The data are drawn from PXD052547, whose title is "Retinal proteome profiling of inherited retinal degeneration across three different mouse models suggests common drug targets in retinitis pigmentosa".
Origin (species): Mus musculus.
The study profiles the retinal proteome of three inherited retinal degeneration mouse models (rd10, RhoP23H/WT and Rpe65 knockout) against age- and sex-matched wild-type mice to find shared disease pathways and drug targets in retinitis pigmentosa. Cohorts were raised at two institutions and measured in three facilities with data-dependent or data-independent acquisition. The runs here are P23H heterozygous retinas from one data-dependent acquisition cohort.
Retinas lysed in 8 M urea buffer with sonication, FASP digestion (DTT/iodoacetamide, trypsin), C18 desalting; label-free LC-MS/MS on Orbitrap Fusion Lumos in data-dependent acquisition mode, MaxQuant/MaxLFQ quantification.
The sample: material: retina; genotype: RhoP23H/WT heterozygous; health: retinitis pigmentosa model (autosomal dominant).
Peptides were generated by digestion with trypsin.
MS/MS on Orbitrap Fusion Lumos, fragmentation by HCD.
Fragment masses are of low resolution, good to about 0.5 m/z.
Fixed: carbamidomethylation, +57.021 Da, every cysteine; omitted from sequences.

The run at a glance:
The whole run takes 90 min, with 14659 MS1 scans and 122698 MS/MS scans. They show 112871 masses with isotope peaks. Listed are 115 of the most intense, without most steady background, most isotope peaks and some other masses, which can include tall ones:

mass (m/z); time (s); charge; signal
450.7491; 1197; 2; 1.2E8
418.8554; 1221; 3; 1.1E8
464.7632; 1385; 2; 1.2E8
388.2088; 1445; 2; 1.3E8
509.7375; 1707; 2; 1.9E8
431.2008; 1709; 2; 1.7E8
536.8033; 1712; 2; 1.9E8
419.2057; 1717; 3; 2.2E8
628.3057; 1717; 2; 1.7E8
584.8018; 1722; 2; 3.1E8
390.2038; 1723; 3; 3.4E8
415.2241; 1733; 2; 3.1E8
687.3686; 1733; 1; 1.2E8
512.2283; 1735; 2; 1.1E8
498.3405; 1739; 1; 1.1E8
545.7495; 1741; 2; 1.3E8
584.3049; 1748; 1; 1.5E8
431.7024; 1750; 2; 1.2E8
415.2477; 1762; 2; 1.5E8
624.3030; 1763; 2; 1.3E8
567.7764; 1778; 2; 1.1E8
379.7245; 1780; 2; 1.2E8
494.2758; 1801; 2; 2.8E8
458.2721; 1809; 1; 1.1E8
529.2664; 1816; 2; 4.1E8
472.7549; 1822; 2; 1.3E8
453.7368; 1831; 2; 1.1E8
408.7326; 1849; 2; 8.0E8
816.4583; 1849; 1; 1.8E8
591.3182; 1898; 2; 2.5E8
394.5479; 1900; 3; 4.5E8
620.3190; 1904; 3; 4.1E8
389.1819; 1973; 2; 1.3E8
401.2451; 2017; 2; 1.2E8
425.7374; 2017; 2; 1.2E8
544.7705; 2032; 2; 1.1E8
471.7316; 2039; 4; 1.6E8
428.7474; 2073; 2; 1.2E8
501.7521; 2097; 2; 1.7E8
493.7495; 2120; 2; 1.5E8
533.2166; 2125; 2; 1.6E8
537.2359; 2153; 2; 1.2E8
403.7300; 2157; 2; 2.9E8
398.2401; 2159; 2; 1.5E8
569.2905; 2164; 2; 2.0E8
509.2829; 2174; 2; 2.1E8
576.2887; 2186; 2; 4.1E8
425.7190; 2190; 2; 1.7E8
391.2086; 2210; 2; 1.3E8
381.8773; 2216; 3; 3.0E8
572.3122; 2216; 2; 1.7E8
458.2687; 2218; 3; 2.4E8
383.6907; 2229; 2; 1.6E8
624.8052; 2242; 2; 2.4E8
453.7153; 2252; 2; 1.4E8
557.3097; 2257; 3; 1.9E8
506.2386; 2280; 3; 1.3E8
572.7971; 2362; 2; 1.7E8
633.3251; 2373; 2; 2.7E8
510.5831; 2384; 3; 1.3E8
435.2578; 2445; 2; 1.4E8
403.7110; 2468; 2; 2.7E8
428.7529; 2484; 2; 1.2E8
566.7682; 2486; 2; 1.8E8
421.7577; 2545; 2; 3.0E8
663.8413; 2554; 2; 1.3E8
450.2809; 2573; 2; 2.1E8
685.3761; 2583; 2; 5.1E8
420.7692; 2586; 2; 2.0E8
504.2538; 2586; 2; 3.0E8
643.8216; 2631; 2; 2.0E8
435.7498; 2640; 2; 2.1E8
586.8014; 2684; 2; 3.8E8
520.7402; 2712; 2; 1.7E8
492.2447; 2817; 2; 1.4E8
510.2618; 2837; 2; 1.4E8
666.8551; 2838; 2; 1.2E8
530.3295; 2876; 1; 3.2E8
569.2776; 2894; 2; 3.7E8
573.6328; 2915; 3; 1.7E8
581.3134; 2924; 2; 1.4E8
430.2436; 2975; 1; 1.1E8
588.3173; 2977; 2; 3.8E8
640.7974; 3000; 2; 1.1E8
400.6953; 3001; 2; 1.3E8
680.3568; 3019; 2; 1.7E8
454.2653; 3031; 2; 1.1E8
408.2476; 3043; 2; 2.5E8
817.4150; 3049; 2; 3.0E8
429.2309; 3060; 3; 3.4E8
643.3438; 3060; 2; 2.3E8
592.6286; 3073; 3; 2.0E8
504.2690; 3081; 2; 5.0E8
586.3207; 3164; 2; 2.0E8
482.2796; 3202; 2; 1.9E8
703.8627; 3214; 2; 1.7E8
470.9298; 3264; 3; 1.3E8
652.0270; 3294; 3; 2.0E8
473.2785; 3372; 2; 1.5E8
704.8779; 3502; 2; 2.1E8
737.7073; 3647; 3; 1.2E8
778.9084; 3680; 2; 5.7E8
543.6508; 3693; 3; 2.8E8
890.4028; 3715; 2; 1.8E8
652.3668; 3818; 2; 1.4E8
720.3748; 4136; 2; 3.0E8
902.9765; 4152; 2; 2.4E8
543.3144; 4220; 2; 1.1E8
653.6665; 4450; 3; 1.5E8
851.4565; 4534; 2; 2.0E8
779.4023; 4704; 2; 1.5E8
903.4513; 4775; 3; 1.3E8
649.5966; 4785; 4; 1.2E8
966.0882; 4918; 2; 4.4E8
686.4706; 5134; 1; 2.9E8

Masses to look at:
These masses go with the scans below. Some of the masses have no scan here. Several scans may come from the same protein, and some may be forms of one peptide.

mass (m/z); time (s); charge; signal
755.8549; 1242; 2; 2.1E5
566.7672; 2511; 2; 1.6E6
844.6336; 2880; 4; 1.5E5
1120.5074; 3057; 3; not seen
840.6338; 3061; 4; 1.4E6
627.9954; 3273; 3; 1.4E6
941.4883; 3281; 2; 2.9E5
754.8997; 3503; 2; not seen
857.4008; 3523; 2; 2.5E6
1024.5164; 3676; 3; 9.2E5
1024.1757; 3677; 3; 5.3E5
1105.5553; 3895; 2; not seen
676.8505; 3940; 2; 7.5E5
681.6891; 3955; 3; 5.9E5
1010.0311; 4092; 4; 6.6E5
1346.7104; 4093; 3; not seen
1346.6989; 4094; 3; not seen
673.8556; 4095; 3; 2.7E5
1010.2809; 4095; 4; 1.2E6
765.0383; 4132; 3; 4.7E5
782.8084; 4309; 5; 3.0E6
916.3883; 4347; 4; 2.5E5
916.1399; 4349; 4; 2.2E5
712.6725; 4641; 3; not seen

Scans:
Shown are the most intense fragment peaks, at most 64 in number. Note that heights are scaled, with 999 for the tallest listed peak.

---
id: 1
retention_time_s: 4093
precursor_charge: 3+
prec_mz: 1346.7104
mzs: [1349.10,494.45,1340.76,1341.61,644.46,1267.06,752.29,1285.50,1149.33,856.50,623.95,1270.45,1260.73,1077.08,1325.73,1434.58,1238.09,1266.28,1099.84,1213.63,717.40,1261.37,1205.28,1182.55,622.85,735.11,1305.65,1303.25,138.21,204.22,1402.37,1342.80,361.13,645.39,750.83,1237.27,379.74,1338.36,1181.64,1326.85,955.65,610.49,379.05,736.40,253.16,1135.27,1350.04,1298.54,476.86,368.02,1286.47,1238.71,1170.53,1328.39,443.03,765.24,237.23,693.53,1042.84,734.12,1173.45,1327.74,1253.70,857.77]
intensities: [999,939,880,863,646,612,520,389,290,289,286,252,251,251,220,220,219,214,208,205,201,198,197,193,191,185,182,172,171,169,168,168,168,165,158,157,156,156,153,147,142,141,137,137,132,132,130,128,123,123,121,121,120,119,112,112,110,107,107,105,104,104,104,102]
Candidates, best first:
  KLHDEEIQELQAQ(deam)IQEQHVQIDVDVSKPDLTAALR, 25%
  KLHDEEIQELQAQIQEQHVQIDVDVSKPDLTAALR selected as M+1, 25%
  KLHDEEIQELQAQIQEQ(deam)HVQIDVDVSKPDLTAALR, 10%
  KLHDEEIQELQAQIQ(deam)EQHVQIDVDVSKPDLTAALR, 10%
  something else, 30%
Source protein: Vimentin (Vim, P20152), if the peptide is right
Annotated peaks for the first candidate: 644.46: y_6+; 856.50: y_8+; 1170.53: y_11+; 1285.50: y_12+; 1181.64: y_21++; 1238.09: y_22++; 1338.36: y_24++; 1402.37: y_25++; 1182.55: y_31+++; 379.05: b_3+; 494.45: b_4+; 752.29: b_6+; 1099.84: b_18++; 1213.63: b_20++; 1270.45: b_21++; 361.13: b_3-H2O+; 1434.58: b_12+ or b_24++; 1340.76: prec-H2O+++; 645.39: y_6+ iso1; 1286.47: y_12+ iso1

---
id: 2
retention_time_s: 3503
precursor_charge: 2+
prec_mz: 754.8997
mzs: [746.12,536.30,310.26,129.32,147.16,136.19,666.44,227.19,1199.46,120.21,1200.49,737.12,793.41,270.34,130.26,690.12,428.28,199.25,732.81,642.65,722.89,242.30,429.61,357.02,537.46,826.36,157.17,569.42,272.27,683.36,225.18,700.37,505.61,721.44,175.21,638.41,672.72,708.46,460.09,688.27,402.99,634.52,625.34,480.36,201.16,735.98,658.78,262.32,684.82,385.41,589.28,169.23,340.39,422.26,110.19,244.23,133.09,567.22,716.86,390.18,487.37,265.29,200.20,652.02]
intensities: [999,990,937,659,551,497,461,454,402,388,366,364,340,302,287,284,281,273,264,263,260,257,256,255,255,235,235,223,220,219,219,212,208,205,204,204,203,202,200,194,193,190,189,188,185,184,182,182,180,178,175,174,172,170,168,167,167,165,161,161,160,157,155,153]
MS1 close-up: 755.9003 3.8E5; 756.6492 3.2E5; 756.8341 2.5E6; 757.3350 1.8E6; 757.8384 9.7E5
Candidates, best first:
  RIPLSVCFPEYK, 99%
Source protein: Guanine nucleotide-binding protein G(z) subunit alpha (Gnaz, O70443)
Annotated peaks: 147.16: y_1+; 310.26: y_2+; 536.30: y_4+; 683.36: y_5+; 270.34: b_2+; 480.36: b_4+; 666.44: b_6+; 242.30: a_2+; 422.26: y_3-NH3+ or y_6++; 826.36: y_6-NH3+ or b_7+; 746.12: prec-H2O++; 120.21: immonium F; 136.19: immonium Y; 537.46: y_4+ iso1

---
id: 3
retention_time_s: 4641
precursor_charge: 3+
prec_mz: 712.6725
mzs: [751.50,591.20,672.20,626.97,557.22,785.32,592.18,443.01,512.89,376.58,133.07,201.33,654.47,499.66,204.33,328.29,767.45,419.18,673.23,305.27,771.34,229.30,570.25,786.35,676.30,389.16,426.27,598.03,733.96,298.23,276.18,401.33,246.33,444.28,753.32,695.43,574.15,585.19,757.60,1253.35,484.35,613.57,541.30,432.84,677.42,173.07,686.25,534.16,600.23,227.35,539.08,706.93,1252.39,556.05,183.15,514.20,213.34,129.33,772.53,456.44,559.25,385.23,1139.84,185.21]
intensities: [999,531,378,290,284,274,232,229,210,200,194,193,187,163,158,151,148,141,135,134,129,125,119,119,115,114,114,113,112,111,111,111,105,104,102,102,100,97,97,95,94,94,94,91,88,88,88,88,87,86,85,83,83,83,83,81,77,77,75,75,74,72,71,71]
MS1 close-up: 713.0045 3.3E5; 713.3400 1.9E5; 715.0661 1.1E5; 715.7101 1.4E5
Candidates, best first:
  ISAEGVDIVLDCLCGDNTGK, 99%
Source protein: Synaptic vesicle membrane protein VAT-1 homolog-like (Vat1l, Q80TB8)
Annotated peaks: 204.33: y_2+; 305.27: y_3+; 419.18: y_4+; 534.16: y_5+; 591.20: y_6+; 751.50: y_7+; 432.84: y_8++; 512.89: y_9++; 570.25: y_10++; 1252.39: y_11+; 626.97: y_11++; 676.30: y_12++; 557.22: b_6+; 672.20: b_7+; 785.32: b_8+; 499.66: b_10++; 574.15: y_6-NH3+; 183.15: b_2-H2O+; 173.07: a_2+; 706.93: prec-H2O+++; 592.18: y_6+ iso1; 673.23: b_7+ iso1; 786.35: b_8+ iso1

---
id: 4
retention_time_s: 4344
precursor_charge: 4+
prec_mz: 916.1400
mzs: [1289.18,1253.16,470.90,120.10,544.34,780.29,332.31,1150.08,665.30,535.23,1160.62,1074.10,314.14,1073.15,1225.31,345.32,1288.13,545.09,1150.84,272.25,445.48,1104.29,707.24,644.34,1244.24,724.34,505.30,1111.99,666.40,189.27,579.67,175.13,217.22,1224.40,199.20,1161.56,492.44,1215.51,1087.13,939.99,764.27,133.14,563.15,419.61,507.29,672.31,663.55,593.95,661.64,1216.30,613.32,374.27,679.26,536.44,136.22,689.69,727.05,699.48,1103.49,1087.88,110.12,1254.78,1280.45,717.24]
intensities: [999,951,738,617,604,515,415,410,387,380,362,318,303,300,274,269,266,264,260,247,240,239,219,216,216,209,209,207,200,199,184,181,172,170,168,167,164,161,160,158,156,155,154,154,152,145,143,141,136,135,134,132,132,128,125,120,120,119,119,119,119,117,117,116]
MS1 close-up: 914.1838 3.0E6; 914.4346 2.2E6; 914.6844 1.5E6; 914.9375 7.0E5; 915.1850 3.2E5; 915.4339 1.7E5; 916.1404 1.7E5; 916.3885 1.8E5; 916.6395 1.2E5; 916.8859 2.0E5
Candidates, best first:
  DTDLFSHPTYCCVCAQHILQGAFCDCCGLR, 99%
Source protein: Diacylglycerol kinase epsilon (Dgke, Q9R1C6)
Annotated peaks: 175.13: y_1+; 345.32: y_3+; 505.30: y_4+; 665.30: y_5+; 780.29: y_6+; 470.90: y_7++; 544.34: y_8++; 1215.51: y_10+; 672.31: y_11++; 689.69: y_17+++; 1073.15: y_26+++; 217.22: b_2+; 332.31: b_3+; 679.26: b_6+; 1103.49: b_18++; 1224.40: b_20++; 1288.13: b_22++; 199.20: b_2-H2O+; 314.14: b_3-H2O+; 189.27: a_2+; 110.12: immonium H; 120.10: immonium F; 136.22: immonium Y; 666.40: y_5+ iso1

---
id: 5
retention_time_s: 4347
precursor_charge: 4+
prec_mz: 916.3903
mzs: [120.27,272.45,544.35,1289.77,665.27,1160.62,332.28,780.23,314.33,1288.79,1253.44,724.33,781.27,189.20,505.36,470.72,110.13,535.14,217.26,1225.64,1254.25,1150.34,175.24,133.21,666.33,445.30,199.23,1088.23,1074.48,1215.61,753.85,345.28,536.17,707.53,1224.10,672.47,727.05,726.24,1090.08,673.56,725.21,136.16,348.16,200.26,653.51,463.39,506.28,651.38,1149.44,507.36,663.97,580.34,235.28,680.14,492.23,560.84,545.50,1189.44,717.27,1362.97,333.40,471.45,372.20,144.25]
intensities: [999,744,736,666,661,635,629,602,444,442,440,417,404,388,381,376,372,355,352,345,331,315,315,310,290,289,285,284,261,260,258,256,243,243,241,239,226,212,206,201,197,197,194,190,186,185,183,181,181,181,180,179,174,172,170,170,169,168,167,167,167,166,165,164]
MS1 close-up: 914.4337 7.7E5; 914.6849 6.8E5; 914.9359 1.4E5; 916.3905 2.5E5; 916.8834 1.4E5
Candidates, best first:
  DTDLFSHPTYCCVCAQHILQGAFCDCCGLR selected as M+1, 85%
  something else, 15%
Source protein: Diacylglycerol kinase epsilon (Dgke, Q9R1C6)
Annotated peaks: 175.24: y_1+; 345.28: y_3+; 505.36: y_4+; 665.27: y_5+; 780.23: y_6+; 470.72: y_7++; 544.35: y_8++; 1215.61: y_10+; 672.47: y_11++; 217.26: b_2+; 332.28: b_3+; 445.30: b_4+; 1224.10: b_20++; 199.23: b_2-H2O+; 189.20: a_2+; 651.38: a_6+; 110.13: immonium H; 120.27: immonium F; 136.16: immonium Y; 666.33: y_5+ iso1

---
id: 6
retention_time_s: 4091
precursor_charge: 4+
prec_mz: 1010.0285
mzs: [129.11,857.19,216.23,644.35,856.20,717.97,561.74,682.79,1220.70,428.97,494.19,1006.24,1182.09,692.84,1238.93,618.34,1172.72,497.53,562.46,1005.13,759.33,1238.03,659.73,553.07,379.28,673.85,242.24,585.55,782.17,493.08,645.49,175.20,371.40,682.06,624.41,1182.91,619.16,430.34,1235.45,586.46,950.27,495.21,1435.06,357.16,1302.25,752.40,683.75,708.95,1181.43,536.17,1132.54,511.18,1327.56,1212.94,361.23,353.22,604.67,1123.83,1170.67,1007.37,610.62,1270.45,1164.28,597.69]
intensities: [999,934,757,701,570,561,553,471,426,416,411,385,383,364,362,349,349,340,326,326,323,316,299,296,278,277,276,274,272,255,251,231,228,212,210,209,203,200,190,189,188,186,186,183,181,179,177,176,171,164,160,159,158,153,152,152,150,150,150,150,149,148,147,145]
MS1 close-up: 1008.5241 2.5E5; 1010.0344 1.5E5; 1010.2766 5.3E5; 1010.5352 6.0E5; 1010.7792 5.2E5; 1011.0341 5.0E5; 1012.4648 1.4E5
Candidates, best first:
  KLHDEEIQELQAQIQEQHVQIDVDVSKPDLTAALR, 99%
Source protein: Vimentin (Vim, P20152)
Annotated peaks: 175.20: y_1+; 430.34: y_4+; 644.35: y_6+; 759.33: y_7+; 428.97: y_8++; 536.17: y_10++; 1170.67: y_11+; 692.84: y_13++; 659.73: y_18+++; 1181.43: y_21++; 1238.03: y_22++; 1302.25: y_23++; 242.24: b_2+; 379.28: b_3+; 494.19: b_4+; 752.40: b_6+; 497.53: b_8++; 561.74: b_9++; 1235.45: b_10+; 618.34: b_10++; 682.79: b_11++; 717.97: b_12++; 1212.94: b_20++; 1327.56: b_22++; 361.23: b_3-H2O+; 782.17: b_13++ or y_21-H2O+++; 495.21: b_4+ iso1; 645.49: y_6+ iso1

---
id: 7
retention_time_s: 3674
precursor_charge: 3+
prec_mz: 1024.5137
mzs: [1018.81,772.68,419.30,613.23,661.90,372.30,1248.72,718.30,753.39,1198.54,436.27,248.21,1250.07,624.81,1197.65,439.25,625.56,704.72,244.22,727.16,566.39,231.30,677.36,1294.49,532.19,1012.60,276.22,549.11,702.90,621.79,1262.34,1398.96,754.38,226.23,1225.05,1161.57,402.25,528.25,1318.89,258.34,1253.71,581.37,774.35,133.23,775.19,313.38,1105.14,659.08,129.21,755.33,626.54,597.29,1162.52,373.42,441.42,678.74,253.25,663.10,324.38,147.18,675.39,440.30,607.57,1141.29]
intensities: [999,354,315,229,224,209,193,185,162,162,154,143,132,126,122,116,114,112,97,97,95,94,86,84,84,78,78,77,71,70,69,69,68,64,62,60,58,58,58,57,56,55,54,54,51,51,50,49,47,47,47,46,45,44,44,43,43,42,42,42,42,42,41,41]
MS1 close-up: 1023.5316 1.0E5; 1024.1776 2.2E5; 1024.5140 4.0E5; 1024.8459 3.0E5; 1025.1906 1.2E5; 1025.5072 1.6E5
Candidates, best first:
  QFCLQNAQHDPLLTGVSSSTNPFRPQK selected as M+1, 80%
  something else, 20%
Source protein: Guanine nucleotide-binding protein G(I)/G(S)/G(O) subunit gamma-5 (Gng5, Q80SZ7), if the peptide is right
Annotated peaks: 147.18: y_1+; 372.30: y_3+; 528.25: y_4+; 675.39: y_5+; 772.68: y_6+; 1161.57: y_10+; 581.37: y_10++; 1248.72: y_11+; 624.81: y_11++; 702.90: y_13++; 753.39: y_14++; 1105.14: y_20++; 1197.65: y_22++; 276.22: b_2+; 436.27: b_3+; 677.36: b_5+; 621.79: b_10++; 727.16: b_12++; 1198.54: b_22++; 129.21: y_1-H2O+; 419.30: b_3-NH3+; 248.21: a_2+; 373.42: y_3+ iso1; 1162.52: y_10+ iso1

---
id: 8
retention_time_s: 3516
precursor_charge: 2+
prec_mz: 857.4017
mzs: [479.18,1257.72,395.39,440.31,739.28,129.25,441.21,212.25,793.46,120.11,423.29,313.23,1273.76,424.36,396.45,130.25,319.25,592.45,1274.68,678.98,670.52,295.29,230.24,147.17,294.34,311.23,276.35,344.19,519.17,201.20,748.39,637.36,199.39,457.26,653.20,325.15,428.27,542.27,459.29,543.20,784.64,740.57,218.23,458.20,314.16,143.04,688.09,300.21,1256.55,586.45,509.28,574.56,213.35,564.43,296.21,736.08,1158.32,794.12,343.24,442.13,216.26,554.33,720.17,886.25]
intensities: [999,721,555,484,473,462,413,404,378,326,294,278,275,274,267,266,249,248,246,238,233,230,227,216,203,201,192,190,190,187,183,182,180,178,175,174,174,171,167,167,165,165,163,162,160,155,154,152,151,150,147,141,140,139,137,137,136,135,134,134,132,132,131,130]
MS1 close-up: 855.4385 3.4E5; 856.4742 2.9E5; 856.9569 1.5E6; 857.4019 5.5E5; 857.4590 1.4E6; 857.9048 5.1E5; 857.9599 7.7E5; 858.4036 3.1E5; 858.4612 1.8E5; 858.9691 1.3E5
Candidates, best first:
  QTNNQNWGSQPIAQQ, 85%
  QTNNQNWGSQPIQAQ, 5%
Source protein: Heterogeneous nuclear ribonucleoprotein Q (Syncrip, Q7TMK9)
Annotated peaks for the first candidate: 147.17: y_1+; 459.29: y_4+; 1256.55: y_11+; 230.24: b_2+; 344.19: b_3+; 586.45: b_5+; 886.25: b_7+; 1158.32: b_10+; 212.25: b_2-H2O+; 440.31: b_4-H2O+; 129.25: y_1-H2O+ or y_2-H2O++

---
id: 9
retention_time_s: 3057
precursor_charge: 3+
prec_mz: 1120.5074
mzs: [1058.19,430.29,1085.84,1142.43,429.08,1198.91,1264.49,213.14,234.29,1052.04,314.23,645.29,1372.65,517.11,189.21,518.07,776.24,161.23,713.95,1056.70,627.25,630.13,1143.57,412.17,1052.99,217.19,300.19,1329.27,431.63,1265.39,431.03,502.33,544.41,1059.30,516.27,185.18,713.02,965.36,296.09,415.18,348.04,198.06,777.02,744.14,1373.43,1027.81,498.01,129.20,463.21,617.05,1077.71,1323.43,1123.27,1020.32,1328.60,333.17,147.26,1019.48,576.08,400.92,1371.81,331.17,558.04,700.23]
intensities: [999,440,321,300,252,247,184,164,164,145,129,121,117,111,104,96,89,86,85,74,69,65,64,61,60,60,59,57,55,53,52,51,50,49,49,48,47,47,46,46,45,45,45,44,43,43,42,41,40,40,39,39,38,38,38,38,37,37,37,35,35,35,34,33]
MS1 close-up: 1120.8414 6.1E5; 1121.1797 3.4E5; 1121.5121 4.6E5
Candidates, best first:
  TSPDTDSEMLIDQSPSDDKGHTEENLSPVSK, 99%
Source protein: Soluble lamin-associated protein of 75 kDa (Fam169a, Q5XG69)
Annotated peaks: 147.26: y_1+; 234.29: y_2+; 333.17: y_3+; 430.29: y_4+; 517.11: y_5+; 1085.84: y_20++; 1142.43: y_21++; 1198.91: y_22++; 1264.49: y_23++; 1328.60: y_24++; 1058.19: y_29+++; 189.21: b_2+; 502.33: b_5+; 129.20: y_1-H2O+; 217.19: y_2-NH3+; 161.23: a_2+

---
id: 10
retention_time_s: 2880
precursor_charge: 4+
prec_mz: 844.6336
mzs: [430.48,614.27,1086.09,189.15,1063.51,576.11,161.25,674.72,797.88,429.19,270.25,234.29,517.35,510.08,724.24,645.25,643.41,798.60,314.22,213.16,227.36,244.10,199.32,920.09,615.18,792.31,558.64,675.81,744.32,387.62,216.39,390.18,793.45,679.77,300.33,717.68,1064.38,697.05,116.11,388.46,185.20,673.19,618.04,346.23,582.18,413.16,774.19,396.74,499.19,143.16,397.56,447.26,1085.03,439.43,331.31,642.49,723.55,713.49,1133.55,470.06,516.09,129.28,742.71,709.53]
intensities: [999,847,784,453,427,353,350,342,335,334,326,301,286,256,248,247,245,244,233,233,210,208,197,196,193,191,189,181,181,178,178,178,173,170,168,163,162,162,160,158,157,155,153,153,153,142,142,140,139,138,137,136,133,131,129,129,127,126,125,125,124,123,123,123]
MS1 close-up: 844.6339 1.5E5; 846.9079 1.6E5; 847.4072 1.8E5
Compared with scan 9, the neutral mass is about 16.00 Da heavier. Shared peaks include scan 9's b_2+, y_2+, y_4+ and y_5+. Moved by the same mass, divided by the ion's charge: scan 9's y_29+++ to 1063.51.
Candidates, best first:
  TSPDTDSEM(ox)LIDQSPSDDKGHTEENLSPVSK, 90%
Source protein: Soluble lamin-associated protein of 75 kDa (Fam169a, Q5XG69)
Annotated peaks: 234.29: y_2+; 430.48: y_4+; 517.35: y_5+; 744.32: y_7+; 713.49: y_13++; 614.27: y_17+++; 643.41: y_18+++; 724.24: y_20+++; 1063.51: y_29+++; 189.15: b_2+; 792.31: b_22+++; 129.28: y_1-H2O+; 161.25: a_2+

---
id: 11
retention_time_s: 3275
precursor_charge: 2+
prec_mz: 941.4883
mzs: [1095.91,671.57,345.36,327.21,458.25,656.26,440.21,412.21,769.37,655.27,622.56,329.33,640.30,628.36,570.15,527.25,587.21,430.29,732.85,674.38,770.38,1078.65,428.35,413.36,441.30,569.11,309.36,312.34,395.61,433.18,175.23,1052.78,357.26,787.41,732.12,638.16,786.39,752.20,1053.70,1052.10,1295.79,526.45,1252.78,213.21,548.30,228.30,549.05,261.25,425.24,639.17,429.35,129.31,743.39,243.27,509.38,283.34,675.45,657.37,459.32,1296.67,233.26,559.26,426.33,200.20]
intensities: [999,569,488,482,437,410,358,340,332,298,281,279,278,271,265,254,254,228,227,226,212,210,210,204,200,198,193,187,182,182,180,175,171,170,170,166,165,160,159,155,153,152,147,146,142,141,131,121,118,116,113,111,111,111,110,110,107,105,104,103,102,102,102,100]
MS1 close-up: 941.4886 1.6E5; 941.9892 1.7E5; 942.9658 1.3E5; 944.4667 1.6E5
Candidates, best first:
  ETNLESLPLVDTHSK(carb)R, 75%
  something else, 25%
Source protein: Vimentin (Vim, P20152), if the peptide is right
Annotated peaks: 175.23: y_1+; 433.18: y_3+; 671.57: y_5+; 786.39: y_6+; 1095.91: y_9+; 1295.79: y_11+; 345.36: b_3+; 458.25: b_4+; 587.21: b_5+; 674.38: b_6+; 787.41: b_7+; 329.33: y_2-NH3+; 213.21: b_2-H2O+; 327.21: b_3-H2O+; 440.21: b_4-H2O+; 656.26: b_6-H2O+; 430.29: a_4+; 559.26: a_5+; 570.15: y_4+ or b_5-NH3+; 1078.65: b_10-H2O+ or y_9-NH3+; 459.32: b_4+ iso1; 675.45: b_6+ iso1; 1296.67: y_11+ iso1

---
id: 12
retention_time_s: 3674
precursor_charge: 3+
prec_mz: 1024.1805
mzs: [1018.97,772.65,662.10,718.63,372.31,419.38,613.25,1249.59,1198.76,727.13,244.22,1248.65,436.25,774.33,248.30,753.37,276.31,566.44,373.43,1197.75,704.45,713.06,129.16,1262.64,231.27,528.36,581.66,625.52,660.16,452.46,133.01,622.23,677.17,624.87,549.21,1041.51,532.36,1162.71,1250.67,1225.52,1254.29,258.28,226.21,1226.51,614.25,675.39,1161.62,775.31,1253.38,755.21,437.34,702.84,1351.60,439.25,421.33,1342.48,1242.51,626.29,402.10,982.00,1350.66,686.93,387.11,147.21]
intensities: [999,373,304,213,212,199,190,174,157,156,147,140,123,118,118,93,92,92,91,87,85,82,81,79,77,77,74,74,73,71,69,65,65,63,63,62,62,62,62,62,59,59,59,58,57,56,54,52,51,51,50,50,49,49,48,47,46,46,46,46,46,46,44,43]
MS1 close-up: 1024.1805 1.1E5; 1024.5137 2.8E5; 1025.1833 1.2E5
Candidates, best first:
  QFCLQNAQHDPLLTGVSSSTNPFRPQK, 99%
Source protein: Guanine nucleotide-binding protein G(I)/G(S)/G(O) subunit gamma-5 (Gng5, Q80SZ7)
Annotated peaks: 147.21: y_1+; 372.31: y_3+; 528.36: y_4+; 675.39: y_5+; 772.65: y_6+; 1161.62: y_10+; 1248.65: y_11+; 624.87: y_11++; 702.84: y_13++; 753.37: y_14++; 1197.75: y_22++; 276.31: b_2+; 436.25: b_3+; 549.21: b_4+; 1242.51: b_10+; 727.13: b_12++; 1198.76: b_22++; 129.16: y_1-H2O+; 532.36: b_4-NH3+; 1225.52: b_10-NH3+; 248.30: a_2+; 774.33: b_6-NH3+ or b_13-H2O++; 437.34: b_3+ iso1; 1226.51: b_10-NH3+ iso1

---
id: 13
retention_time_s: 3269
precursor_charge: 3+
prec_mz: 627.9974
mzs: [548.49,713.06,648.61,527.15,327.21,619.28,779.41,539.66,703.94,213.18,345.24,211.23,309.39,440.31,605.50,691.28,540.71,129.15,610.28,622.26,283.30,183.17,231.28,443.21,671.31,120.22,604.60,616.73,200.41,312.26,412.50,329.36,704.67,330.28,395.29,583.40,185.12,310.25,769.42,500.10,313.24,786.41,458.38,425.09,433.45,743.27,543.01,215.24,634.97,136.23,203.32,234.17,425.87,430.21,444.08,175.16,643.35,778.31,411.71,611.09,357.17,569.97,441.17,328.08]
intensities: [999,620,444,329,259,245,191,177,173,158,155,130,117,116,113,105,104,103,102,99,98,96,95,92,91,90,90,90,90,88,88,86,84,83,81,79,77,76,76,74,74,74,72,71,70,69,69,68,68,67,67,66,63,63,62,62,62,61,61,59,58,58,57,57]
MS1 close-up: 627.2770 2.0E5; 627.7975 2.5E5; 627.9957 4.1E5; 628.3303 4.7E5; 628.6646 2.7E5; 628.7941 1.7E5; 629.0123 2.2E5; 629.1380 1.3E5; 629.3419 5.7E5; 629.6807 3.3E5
Candidates, best first:
  ETNLESLPLVDTHSK(carb)R, 60%
  something else, 40%
Source protein: Vimentin (Vim, P20152), if the peptide is right
Annotated peaks: 175.16: y_1+; 433.45: y_3+; 671.31: y_5+; 786.41: y_6+; 548.49: y_9++; 648.61: y_11++; 713.06: y_12++; 231.28: b_2+; 345.24: b_3+; 458.38: b_4+; 329.36: y_2-NH3+; 213.18: b_2-H2O+; 327.21: b_3-H2O+; 440.31: b_4-H2O+; 203.32: a_2+; 443.21: b_8++ or y_7++; 622.26: prec-H2O+++

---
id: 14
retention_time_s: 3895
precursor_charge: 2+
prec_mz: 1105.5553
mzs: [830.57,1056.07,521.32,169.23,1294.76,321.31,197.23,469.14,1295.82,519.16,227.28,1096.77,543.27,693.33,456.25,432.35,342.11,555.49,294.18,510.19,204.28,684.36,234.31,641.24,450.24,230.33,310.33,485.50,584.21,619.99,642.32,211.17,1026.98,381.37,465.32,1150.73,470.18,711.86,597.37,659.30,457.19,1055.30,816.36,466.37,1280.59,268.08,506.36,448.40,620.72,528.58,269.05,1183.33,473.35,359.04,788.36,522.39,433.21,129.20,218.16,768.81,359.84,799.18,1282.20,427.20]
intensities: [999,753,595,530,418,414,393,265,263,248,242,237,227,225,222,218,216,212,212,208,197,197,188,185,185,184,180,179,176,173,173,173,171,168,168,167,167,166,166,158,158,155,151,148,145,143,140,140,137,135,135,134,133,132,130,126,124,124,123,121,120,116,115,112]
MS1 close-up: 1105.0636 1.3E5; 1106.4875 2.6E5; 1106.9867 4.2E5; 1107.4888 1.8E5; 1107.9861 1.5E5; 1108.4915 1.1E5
Candidates, best first:
  VPPFN(deam)SSGEPGNPVPLVAESSK, 40%
  VPPFNSSGEPGN(deam)PVPLVAESSK, 25%
  VPPFNSSGEPGNPVPLVAESSK selected as M+1, 15%
  something else, 20%
Source protein: Soluble lamin-associated protein of 75 kDa (Fam169a, Q5XG69), if the peptide is right
Annotated peaks for the first candidate: 234.31: y_2+; 321.31: y_3+; 450.24: y_4+; 521.32: y_5+; 830.57: y_8+; 1294.76: y_13+; 1056.07: y_21++; 197.23: b_2+; 294.18: b_3+; 129.20: y_1-H2O+; 169.23: a_2+; 1096.77: prec-H2O++; 522.39: y_5+ iso1; 1295.82: y_13+ iso1

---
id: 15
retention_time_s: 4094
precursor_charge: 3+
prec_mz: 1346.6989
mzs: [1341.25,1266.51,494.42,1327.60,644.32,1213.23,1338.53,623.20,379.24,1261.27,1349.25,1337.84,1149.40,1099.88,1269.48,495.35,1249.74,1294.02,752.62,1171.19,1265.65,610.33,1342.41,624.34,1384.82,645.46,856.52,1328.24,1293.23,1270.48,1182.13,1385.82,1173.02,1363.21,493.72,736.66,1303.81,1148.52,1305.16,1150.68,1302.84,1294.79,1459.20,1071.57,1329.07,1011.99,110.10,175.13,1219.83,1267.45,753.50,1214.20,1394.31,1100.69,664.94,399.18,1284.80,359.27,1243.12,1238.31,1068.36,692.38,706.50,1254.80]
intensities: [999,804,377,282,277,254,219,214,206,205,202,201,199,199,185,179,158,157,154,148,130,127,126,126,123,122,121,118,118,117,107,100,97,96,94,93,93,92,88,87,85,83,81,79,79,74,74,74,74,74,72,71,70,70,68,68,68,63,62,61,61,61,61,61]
Candidates, best first:
  KLHDEEIQELQAQIQEQ(deam)HVQIDVDVSKPDLTAALR, 25%
  KLHDEEIQELQAQIQ(deam)EQHVQIDVDVSKPDLTAALR, 25%
  KLHDEEIQELQAQ(deam)IQEQHVQIDVDVSKPDLTAALR, 10%
  KLHDEEIQELQAQIQEQHVQ(deam)IDVDVSKPDLTAALR, 10%
  something else, 30%
Source protein: Vimentin (Vim, P20152), if the peptide is right
Annotated peaks for the first candidate: 175.13: y_1+; 359.27: y_3+; 644.32: y_6+; 856.52: y_8+; 1071.57: y_10+; 1384.82: y_13+; 1182.13: y_21++; 1302.84: y_23++; 1338.53: y_24++; 1459.20: y_26++; 1266.51: y_33+++; 379.24: b_3+; 494.42: b_4+; 623.20: b_5+; 752.62: b_6+; 1099.88: b_18++; 1149.40: b_19++; 1327.60: b_22++; 1261.27: b_21-H2O++; 110.10: immonium H; 645.46: y_6+ iso1; 753.50: b_6+ iso1; 1385.82: y_13+ iso1

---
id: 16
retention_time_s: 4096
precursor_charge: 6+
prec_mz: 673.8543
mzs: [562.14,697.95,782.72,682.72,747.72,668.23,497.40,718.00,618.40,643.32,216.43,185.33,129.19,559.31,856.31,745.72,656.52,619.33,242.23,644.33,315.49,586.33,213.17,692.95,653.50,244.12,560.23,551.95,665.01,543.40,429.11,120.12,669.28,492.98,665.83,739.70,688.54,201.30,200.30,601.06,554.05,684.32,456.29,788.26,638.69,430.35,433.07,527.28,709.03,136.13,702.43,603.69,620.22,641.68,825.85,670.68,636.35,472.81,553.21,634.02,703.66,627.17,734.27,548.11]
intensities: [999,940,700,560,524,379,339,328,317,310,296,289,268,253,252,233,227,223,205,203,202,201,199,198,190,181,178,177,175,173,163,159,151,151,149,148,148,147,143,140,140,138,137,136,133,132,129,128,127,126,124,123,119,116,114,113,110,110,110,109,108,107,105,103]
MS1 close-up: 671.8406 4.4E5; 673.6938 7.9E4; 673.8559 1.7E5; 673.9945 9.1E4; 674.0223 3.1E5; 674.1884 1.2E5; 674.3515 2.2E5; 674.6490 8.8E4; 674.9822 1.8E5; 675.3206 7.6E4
Candidates, best first:
  KLHDEEIQELQAQIQEQHVQIDVDVSKPDLTAALR selected as M+1, 25%
  KLHDEEIQELQ(deam)AQIQEQHVQIDVDVSKPDLTAALR, 20%
  KLHDEEIQELQAQ(deam)IQEQHVQIDVDVSKPDLTAALR, 15%
  KLHDEEIQ(deam)ELQAQIQEQHVQIDVDVSKPDLTAALR, 10%
  something else, 30%
Source protein: Vimentin (Vim, P20152), if the peptide is right
Annotated peaks for the first candidate: 856.31: y_8+; 643.32: y_12++; 242.23: b_2+; 497.40: b_8++; 562.14: b_9++; 618.40: b_10++; 682.72: b_11++; 718.00: b_12++; 734.27: b_6-H2O+

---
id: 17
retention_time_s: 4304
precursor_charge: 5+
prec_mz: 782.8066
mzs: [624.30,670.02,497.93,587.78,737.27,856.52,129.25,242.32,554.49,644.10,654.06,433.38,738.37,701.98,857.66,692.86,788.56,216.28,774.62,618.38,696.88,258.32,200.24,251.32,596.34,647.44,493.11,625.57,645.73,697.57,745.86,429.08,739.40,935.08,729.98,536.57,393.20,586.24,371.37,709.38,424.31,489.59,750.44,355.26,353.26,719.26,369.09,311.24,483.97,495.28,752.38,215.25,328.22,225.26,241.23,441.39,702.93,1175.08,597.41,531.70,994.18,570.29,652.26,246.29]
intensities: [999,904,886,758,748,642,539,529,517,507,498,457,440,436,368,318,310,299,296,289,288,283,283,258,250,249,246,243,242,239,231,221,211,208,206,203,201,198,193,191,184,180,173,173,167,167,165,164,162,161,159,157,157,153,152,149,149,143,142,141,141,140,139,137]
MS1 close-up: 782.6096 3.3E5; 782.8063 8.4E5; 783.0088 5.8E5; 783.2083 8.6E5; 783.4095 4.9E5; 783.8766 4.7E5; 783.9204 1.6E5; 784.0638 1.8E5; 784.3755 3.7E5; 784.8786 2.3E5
Candidates, best first:
  LHDEEIQELQAQIQEQHVQ(deam)IDVDVSKPDLTAALR, 20%
  LHDEEIQELQAQIQ(deam)EQHVQIDVDVSKPDLTAALR, 20%
  LHDEEIQELQAQIQEQ(deam)HVQIDVDVSKPDLTAALR, 15%
  LHDEEIQELQAQ(deam)IQEQHVQIDVDVSKPDLTAALR, 15%
  something else, 30%
Source protein: Vimentin (Vim, P20152), if the peptide is right
Annotated peaks for the first candidate: 856.52: y_8+; 493.11: y_9++; 536.57: y_10++; 692.86: y_13++; 750.44: y_14++; 745.86: y_20+++; 788.56: y_21+++; 251.32: b_2+; 495.28: b_4+; 624.30: b_5+; 737.27: b_6+; 433.38: b_7++; 497.93: b_8++; 554.49: b_9++; 618.38: b_10++; 654.06: b_11++; 774.62: b_13++; 596.34: a_5+; 738.37: b_6+ iso1; 857.66: y_8+ iso1

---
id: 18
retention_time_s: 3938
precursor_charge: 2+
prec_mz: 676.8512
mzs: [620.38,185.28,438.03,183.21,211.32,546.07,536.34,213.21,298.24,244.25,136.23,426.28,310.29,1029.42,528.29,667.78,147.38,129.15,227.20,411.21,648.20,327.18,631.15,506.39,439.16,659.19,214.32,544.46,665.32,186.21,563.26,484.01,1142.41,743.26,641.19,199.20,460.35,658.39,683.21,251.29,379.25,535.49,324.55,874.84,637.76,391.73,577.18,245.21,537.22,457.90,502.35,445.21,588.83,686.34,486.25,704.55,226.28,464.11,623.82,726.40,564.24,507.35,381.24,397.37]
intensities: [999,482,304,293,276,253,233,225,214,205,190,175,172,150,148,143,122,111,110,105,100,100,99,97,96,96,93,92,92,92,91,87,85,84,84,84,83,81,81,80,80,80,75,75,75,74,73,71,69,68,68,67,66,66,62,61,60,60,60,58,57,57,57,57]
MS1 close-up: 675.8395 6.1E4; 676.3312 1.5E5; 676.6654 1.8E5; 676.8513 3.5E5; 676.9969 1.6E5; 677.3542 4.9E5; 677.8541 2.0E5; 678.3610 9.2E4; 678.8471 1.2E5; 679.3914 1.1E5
Relative to scan 2, the neutral mass is about 156.10 Da lighter. Shared peaks include scan 2's y_1+, y_2+, y_4+ and y_5+.
Candidates, best first:
  IPLSVCFPEYK, 99%
Source protein: Guanine nucleotide-binding protein G(z) subunit alpha (Gnaz, O70443)
Annotated peaks: 147.38: y_1+; 310.29: y_2+; 536.34: y_4+; 683.21: y_5+; 1029.42: y_8+; 1142.41: y_9+; 620.38: y_10++; 211.32: b_2+; 411.21: b_4+; 129.15: y_1-H2O+; 665.32: y_5-H2O+; 183.21: a_2+; 667.78: prec-H2O++; 136.23: immonium Y; 537.22: y_4+ iso1

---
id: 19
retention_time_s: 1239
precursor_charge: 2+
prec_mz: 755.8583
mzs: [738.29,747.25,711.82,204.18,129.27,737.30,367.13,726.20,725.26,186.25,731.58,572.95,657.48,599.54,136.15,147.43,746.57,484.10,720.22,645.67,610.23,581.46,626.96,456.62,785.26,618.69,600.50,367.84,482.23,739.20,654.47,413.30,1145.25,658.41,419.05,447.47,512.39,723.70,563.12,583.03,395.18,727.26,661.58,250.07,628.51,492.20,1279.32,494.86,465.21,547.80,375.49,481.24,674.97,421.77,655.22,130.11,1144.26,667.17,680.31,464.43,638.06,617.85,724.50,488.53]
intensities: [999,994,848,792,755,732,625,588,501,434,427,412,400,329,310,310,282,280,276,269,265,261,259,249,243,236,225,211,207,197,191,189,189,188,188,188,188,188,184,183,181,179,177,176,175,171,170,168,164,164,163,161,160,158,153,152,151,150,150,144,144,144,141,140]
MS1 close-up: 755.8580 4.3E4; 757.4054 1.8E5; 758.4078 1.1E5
Candidates, best first: unassigned

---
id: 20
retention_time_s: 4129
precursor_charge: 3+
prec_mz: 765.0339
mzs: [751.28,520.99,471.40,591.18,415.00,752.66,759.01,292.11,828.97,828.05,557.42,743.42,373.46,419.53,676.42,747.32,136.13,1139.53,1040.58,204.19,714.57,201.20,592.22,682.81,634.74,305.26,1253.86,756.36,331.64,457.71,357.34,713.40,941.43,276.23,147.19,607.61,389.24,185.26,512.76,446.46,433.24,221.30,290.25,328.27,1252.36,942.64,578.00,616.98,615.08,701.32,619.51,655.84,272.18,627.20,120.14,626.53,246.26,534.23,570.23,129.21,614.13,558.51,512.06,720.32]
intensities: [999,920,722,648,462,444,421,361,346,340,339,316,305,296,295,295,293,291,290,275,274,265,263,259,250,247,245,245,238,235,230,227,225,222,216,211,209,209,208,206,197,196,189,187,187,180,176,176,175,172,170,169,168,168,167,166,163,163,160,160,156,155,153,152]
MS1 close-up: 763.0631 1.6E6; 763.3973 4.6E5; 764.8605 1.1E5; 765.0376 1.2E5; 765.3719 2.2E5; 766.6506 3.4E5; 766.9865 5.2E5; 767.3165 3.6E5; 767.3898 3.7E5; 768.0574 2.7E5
Candidates, best first:
  RISAEGVDIVLDCLCGDNTGK selected as M+1, 85%
  something else, 15%
Source protein: Synaptic vesicle membrane protein VAT-1 homolog-like (Vat1l, Q80TB8)
Annotated peaks: 147.19: y_1+; 204.19: y_2+; 305.26: y_3+; 534.23: y_5+; 591.18: y_6+; 751.28: y_7+; 1139.53: y_10+; 570.23: y_10++; 1252.36: y_11+; 627.20: y_11++; 676.42: y_12++; 557.42: b_5+; 713.40: b_7+; 415.00: b_8++; 941.43: b_9+; 471.40: b_9++; 1040.58: b_10+; 520.99: b_10++; 634.74: b_12++; 129.21: a_1+ or y_1-H2O+; 357.34: b_3+ or b_7++; 759.01: prec-H2O+++; 558.51: b_5+ iso1; 592.22: y_6+ iso1

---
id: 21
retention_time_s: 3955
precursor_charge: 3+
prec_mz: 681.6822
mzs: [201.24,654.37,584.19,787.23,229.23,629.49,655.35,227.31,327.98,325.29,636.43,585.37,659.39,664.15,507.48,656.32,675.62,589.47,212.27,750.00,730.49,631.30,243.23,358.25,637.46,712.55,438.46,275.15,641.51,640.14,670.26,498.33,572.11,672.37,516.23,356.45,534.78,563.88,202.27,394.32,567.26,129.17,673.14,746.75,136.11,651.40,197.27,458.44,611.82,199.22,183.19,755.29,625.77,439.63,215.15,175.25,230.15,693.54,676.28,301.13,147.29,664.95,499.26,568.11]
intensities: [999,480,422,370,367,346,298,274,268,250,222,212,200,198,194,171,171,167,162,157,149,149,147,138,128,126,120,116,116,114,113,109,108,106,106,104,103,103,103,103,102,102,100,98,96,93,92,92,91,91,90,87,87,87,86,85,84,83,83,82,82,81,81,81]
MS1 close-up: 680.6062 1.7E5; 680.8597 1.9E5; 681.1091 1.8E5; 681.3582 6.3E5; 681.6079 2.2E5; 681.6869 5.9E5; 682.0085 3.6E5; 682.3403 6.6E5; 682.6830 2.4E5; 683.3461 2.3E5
Candidates, best first:
  DLEGEN(deam)IEIVFAKPPDQK, 80%
  DLEGENIEIVFAKPPDQK selected as M+1, 5%
  something else, 15%
Source protein: Heterogeneous nuclear ribonucleoprotein Q (Syncrip, Q7TMK9)
Annotated peaks for the first candidate: 147.29: y_1+; 275.15: y_2+; 584.19: y_5+; 712.55: y_6+; 572.11: y_10++; 636.43: y_11++; 229.23: b_2+; 358.25: b_3+; 659.39: b_6+; 730.49: b_13++; 201.24: a_2+; 585.37: y_5+ iso1

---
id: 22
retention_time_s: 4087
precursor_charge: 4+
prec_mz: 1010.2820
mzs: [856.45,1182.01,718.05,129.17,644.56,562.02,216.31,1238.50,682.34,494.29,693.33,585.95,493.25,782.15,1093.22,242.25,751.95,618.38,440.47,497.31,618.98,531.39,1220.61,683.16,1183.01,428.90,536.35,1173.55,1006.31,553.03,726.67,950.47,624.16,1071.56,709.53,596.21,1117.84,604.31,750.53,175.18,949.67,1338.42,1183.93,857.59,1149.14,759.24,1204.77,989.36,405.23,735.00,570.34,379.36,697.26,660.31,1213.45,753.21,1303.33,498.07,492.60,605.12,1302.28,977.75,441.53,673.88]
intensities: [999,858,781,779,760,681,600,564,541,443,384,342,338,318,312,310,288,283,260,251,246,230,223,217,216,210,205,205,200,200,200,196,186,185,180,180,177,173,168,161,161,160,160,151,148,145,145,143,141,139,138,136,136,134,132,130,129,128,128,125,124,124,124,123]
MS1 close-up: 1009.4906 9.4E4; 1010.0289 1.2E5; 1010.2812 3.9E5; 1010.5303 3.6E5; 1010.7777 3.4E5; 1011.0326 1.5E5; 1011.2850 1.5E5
Candidates, best first:
  KLHDEEIQELQAQIQEQHVQIDVDVSKPDLTAALR selected as M+1, 70%
  KLHDEEIQELQAQIQEQHVQ(deam)IDVDVSKPDLTAALR, 5%
  something else, 25%
Source protein: Vimentin (Vim, P20152), if the peptide is right
Annotated peaks for the first candidate: 175.18: y_1+; 531.39: y_5+; 644.56: y_6+; 759.24: y_7+; 856.45: y_8+; 428.90: y_8++; 1071.56: y_10+; 536.35: y_10++; 585.95: y_11++; 750.53: y_14++; 989.36: y_18++; 1117.84: y_20++; 1238.50: y_22++; 1302.28: y_23++; 1220.61: y_32+++; 242.25: b_2+; 379.36: b_3+; 494.29: b_4+; 497.31: b_8++; 562.02: b_9++; 618.38: b_10++; 682.34: b_11++; 718.05: b_12++; 782.15: b_13++; 1149.14: b_19++; 1213.45: b_20++; 1182.01: y_21++ or y_31+++; 857.59: y_8+ iso1

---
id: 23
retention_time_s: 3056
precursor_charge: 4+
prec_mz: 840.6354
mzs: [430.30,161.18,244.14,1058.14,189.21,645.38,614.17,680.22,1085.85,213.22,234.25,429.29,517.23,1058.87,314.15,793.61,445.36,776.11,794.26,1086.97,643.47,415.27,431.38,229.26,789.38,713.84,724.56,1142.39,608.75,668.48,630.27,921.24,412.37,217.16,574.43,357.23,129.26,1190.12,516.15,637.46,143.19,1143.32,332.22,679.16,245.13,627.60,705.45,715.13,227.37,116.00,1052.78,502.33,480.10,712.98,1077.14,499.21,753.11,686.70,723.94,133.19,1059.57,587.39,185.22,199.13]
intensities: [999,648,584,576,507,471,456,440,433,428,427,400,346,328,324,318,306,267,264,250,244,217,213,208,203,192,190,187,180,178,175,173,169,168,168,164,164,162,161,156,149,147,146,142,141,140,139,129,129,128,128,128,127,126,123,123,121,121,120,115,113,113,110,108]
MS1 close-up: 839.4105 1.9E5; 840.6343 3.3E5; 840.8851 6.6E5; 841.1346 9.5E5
Same neutral mass as scan 9, at another charge and at about the same time. Shared peaks include that scan's b_2+, b_5+, y_2+, y_4+, y_5+, y_20++, y_21++ and y_29+++.
Candidates, best first:
  TSPDTDSEMLIDQSPSDDKGHTEENLSPVSK, 90%
Source protein: Soluble lamin-associated protein of 75 kDa (Fam169a, Q5XG69)
Annotated peaks: 234.25: y_2+; 430.30: y_4+; 517.23: y_5+; 630.27: y_6+; 614.17: y_17+++; 1085.85: y_20++; 1142.39: y_21++; 1058.14: y_29+++; 189.21: b_2+; 502.33: b_5+; 129.26: y_1-H2O+; 217.16: y_2-NH3+; 412.37: y_4-H2O+; 1059.57: b_10-H2O+; 161.18: a_2+; 431.38: y_4+ iso1

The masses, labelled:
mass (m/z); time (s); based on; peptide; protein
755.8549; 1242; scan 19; no label; -
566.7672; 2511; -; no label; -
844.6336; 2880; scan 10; TSPDTDSEM(ox)LIDQSPSDDKGHTEENLSPVSK; Fam169a
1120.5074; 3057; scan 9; TSPDTDSEMLIDQSPSDDKGHTEENLSPVSK; Fam169a
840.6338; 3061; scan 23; TSPDTDSEMLIDQSPSDDKGHTEENLSPVSK; Fam169a
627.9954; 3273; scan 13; ETNLESLPLVDTHSK(carb)R (uncertain); Vim, if the peptide is right
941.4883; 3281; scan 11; ETNLESLPLVDTHSK(carb)R (uncertain); Vim, if the peptide is right
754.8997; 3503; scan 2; RIPLSVCFPEYK; Gnaz
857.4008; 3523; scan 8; QTNNQNWGSQPIAQQ; Syncrip
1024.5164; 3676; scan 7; QFCLQNAQHDPLLTGVSSSTNPFRPQK selected as M+1 (uncertain); Gng5, if the peptide is right
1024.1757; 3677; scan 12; QFCLQNAQHDPLLTGVSSSTNPFRPQK; Gng5
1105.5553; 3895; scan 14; VPPFN(deam)SSGEPGNPVPLVAESSK (only a guess); Fam169a, if the peptide is right
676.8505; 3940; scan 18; IPLSVCFPEYK; Gnaz
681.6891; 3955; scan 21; DLEGEN(deam)IEIVFAKPPDQK (uncertain); Syncrip
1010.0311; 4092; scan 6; KLHDEEIQELQAQIQEQHVQIDVDVSKPDLTAALR; Vim
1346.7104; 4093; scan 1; KLHDEEIQELQAQ(deam)IQEQHVQIDVDVSKPDLTAALR (only a guess); Vim, if the peptide is right
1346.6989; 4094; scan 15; KLHDEEIQELQAQIQEQ(deam)HVQIDVDVSKPDLTAALR (only a guess); Vim, if the peptide is right
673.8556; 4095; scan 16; KLHDEEIQELQAQIQEQHVQIDVDVSKPDLTAALR selected as M+1 (only a guess); Vim, if the peptide is right
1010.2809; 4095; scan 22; KLHDEEIQELQAQIQEQHVQIDVDVSKPDLTAALR selected as M+1 (uncertain); Vim, if the peptide is right
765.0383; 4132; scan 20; RISAEGVDIVLDCLCGDNTGK selected as M+1; Vat1l
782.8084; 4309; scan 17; LHDEEIQELQAQIQEQHVQ(deam)IDVDVSKPDLTAALR (only a guess); Vim, if the peptide is right
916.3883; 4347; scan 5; DTDLFSHPTYCCVCAQHILQGAFCDCCGLR selected as M+1; Dgke
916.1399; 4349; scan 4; DTDLFSHPTYCCVCAQHILQGAFCDCCGLR; Dgke
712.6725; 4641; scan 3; ISAEGVDIVLDCLCGDNTGK; Vat1l

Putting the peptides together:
- Scans 2 and 18: 2 peptides of Guanine nucleotide-binding protein G(z) subunit alpha (Gnaz, O70443). These scans cover residues 281-292 of its 355 residues.
- Scans 3 and 20: 2 peptides of Synaptic vesicle membrane protein VAT-1 homolog-like (Vat1l, Q80TB8). These scans cover residues 239-259 of its 417 residues.
- Scans 8 and 21: 2 peptides of Heterogeneous nuclear ribonucleoprotein Q (Syncrip, Q7TMK9). These scans cover residues 395-412 and 579-593 of its 623 residues.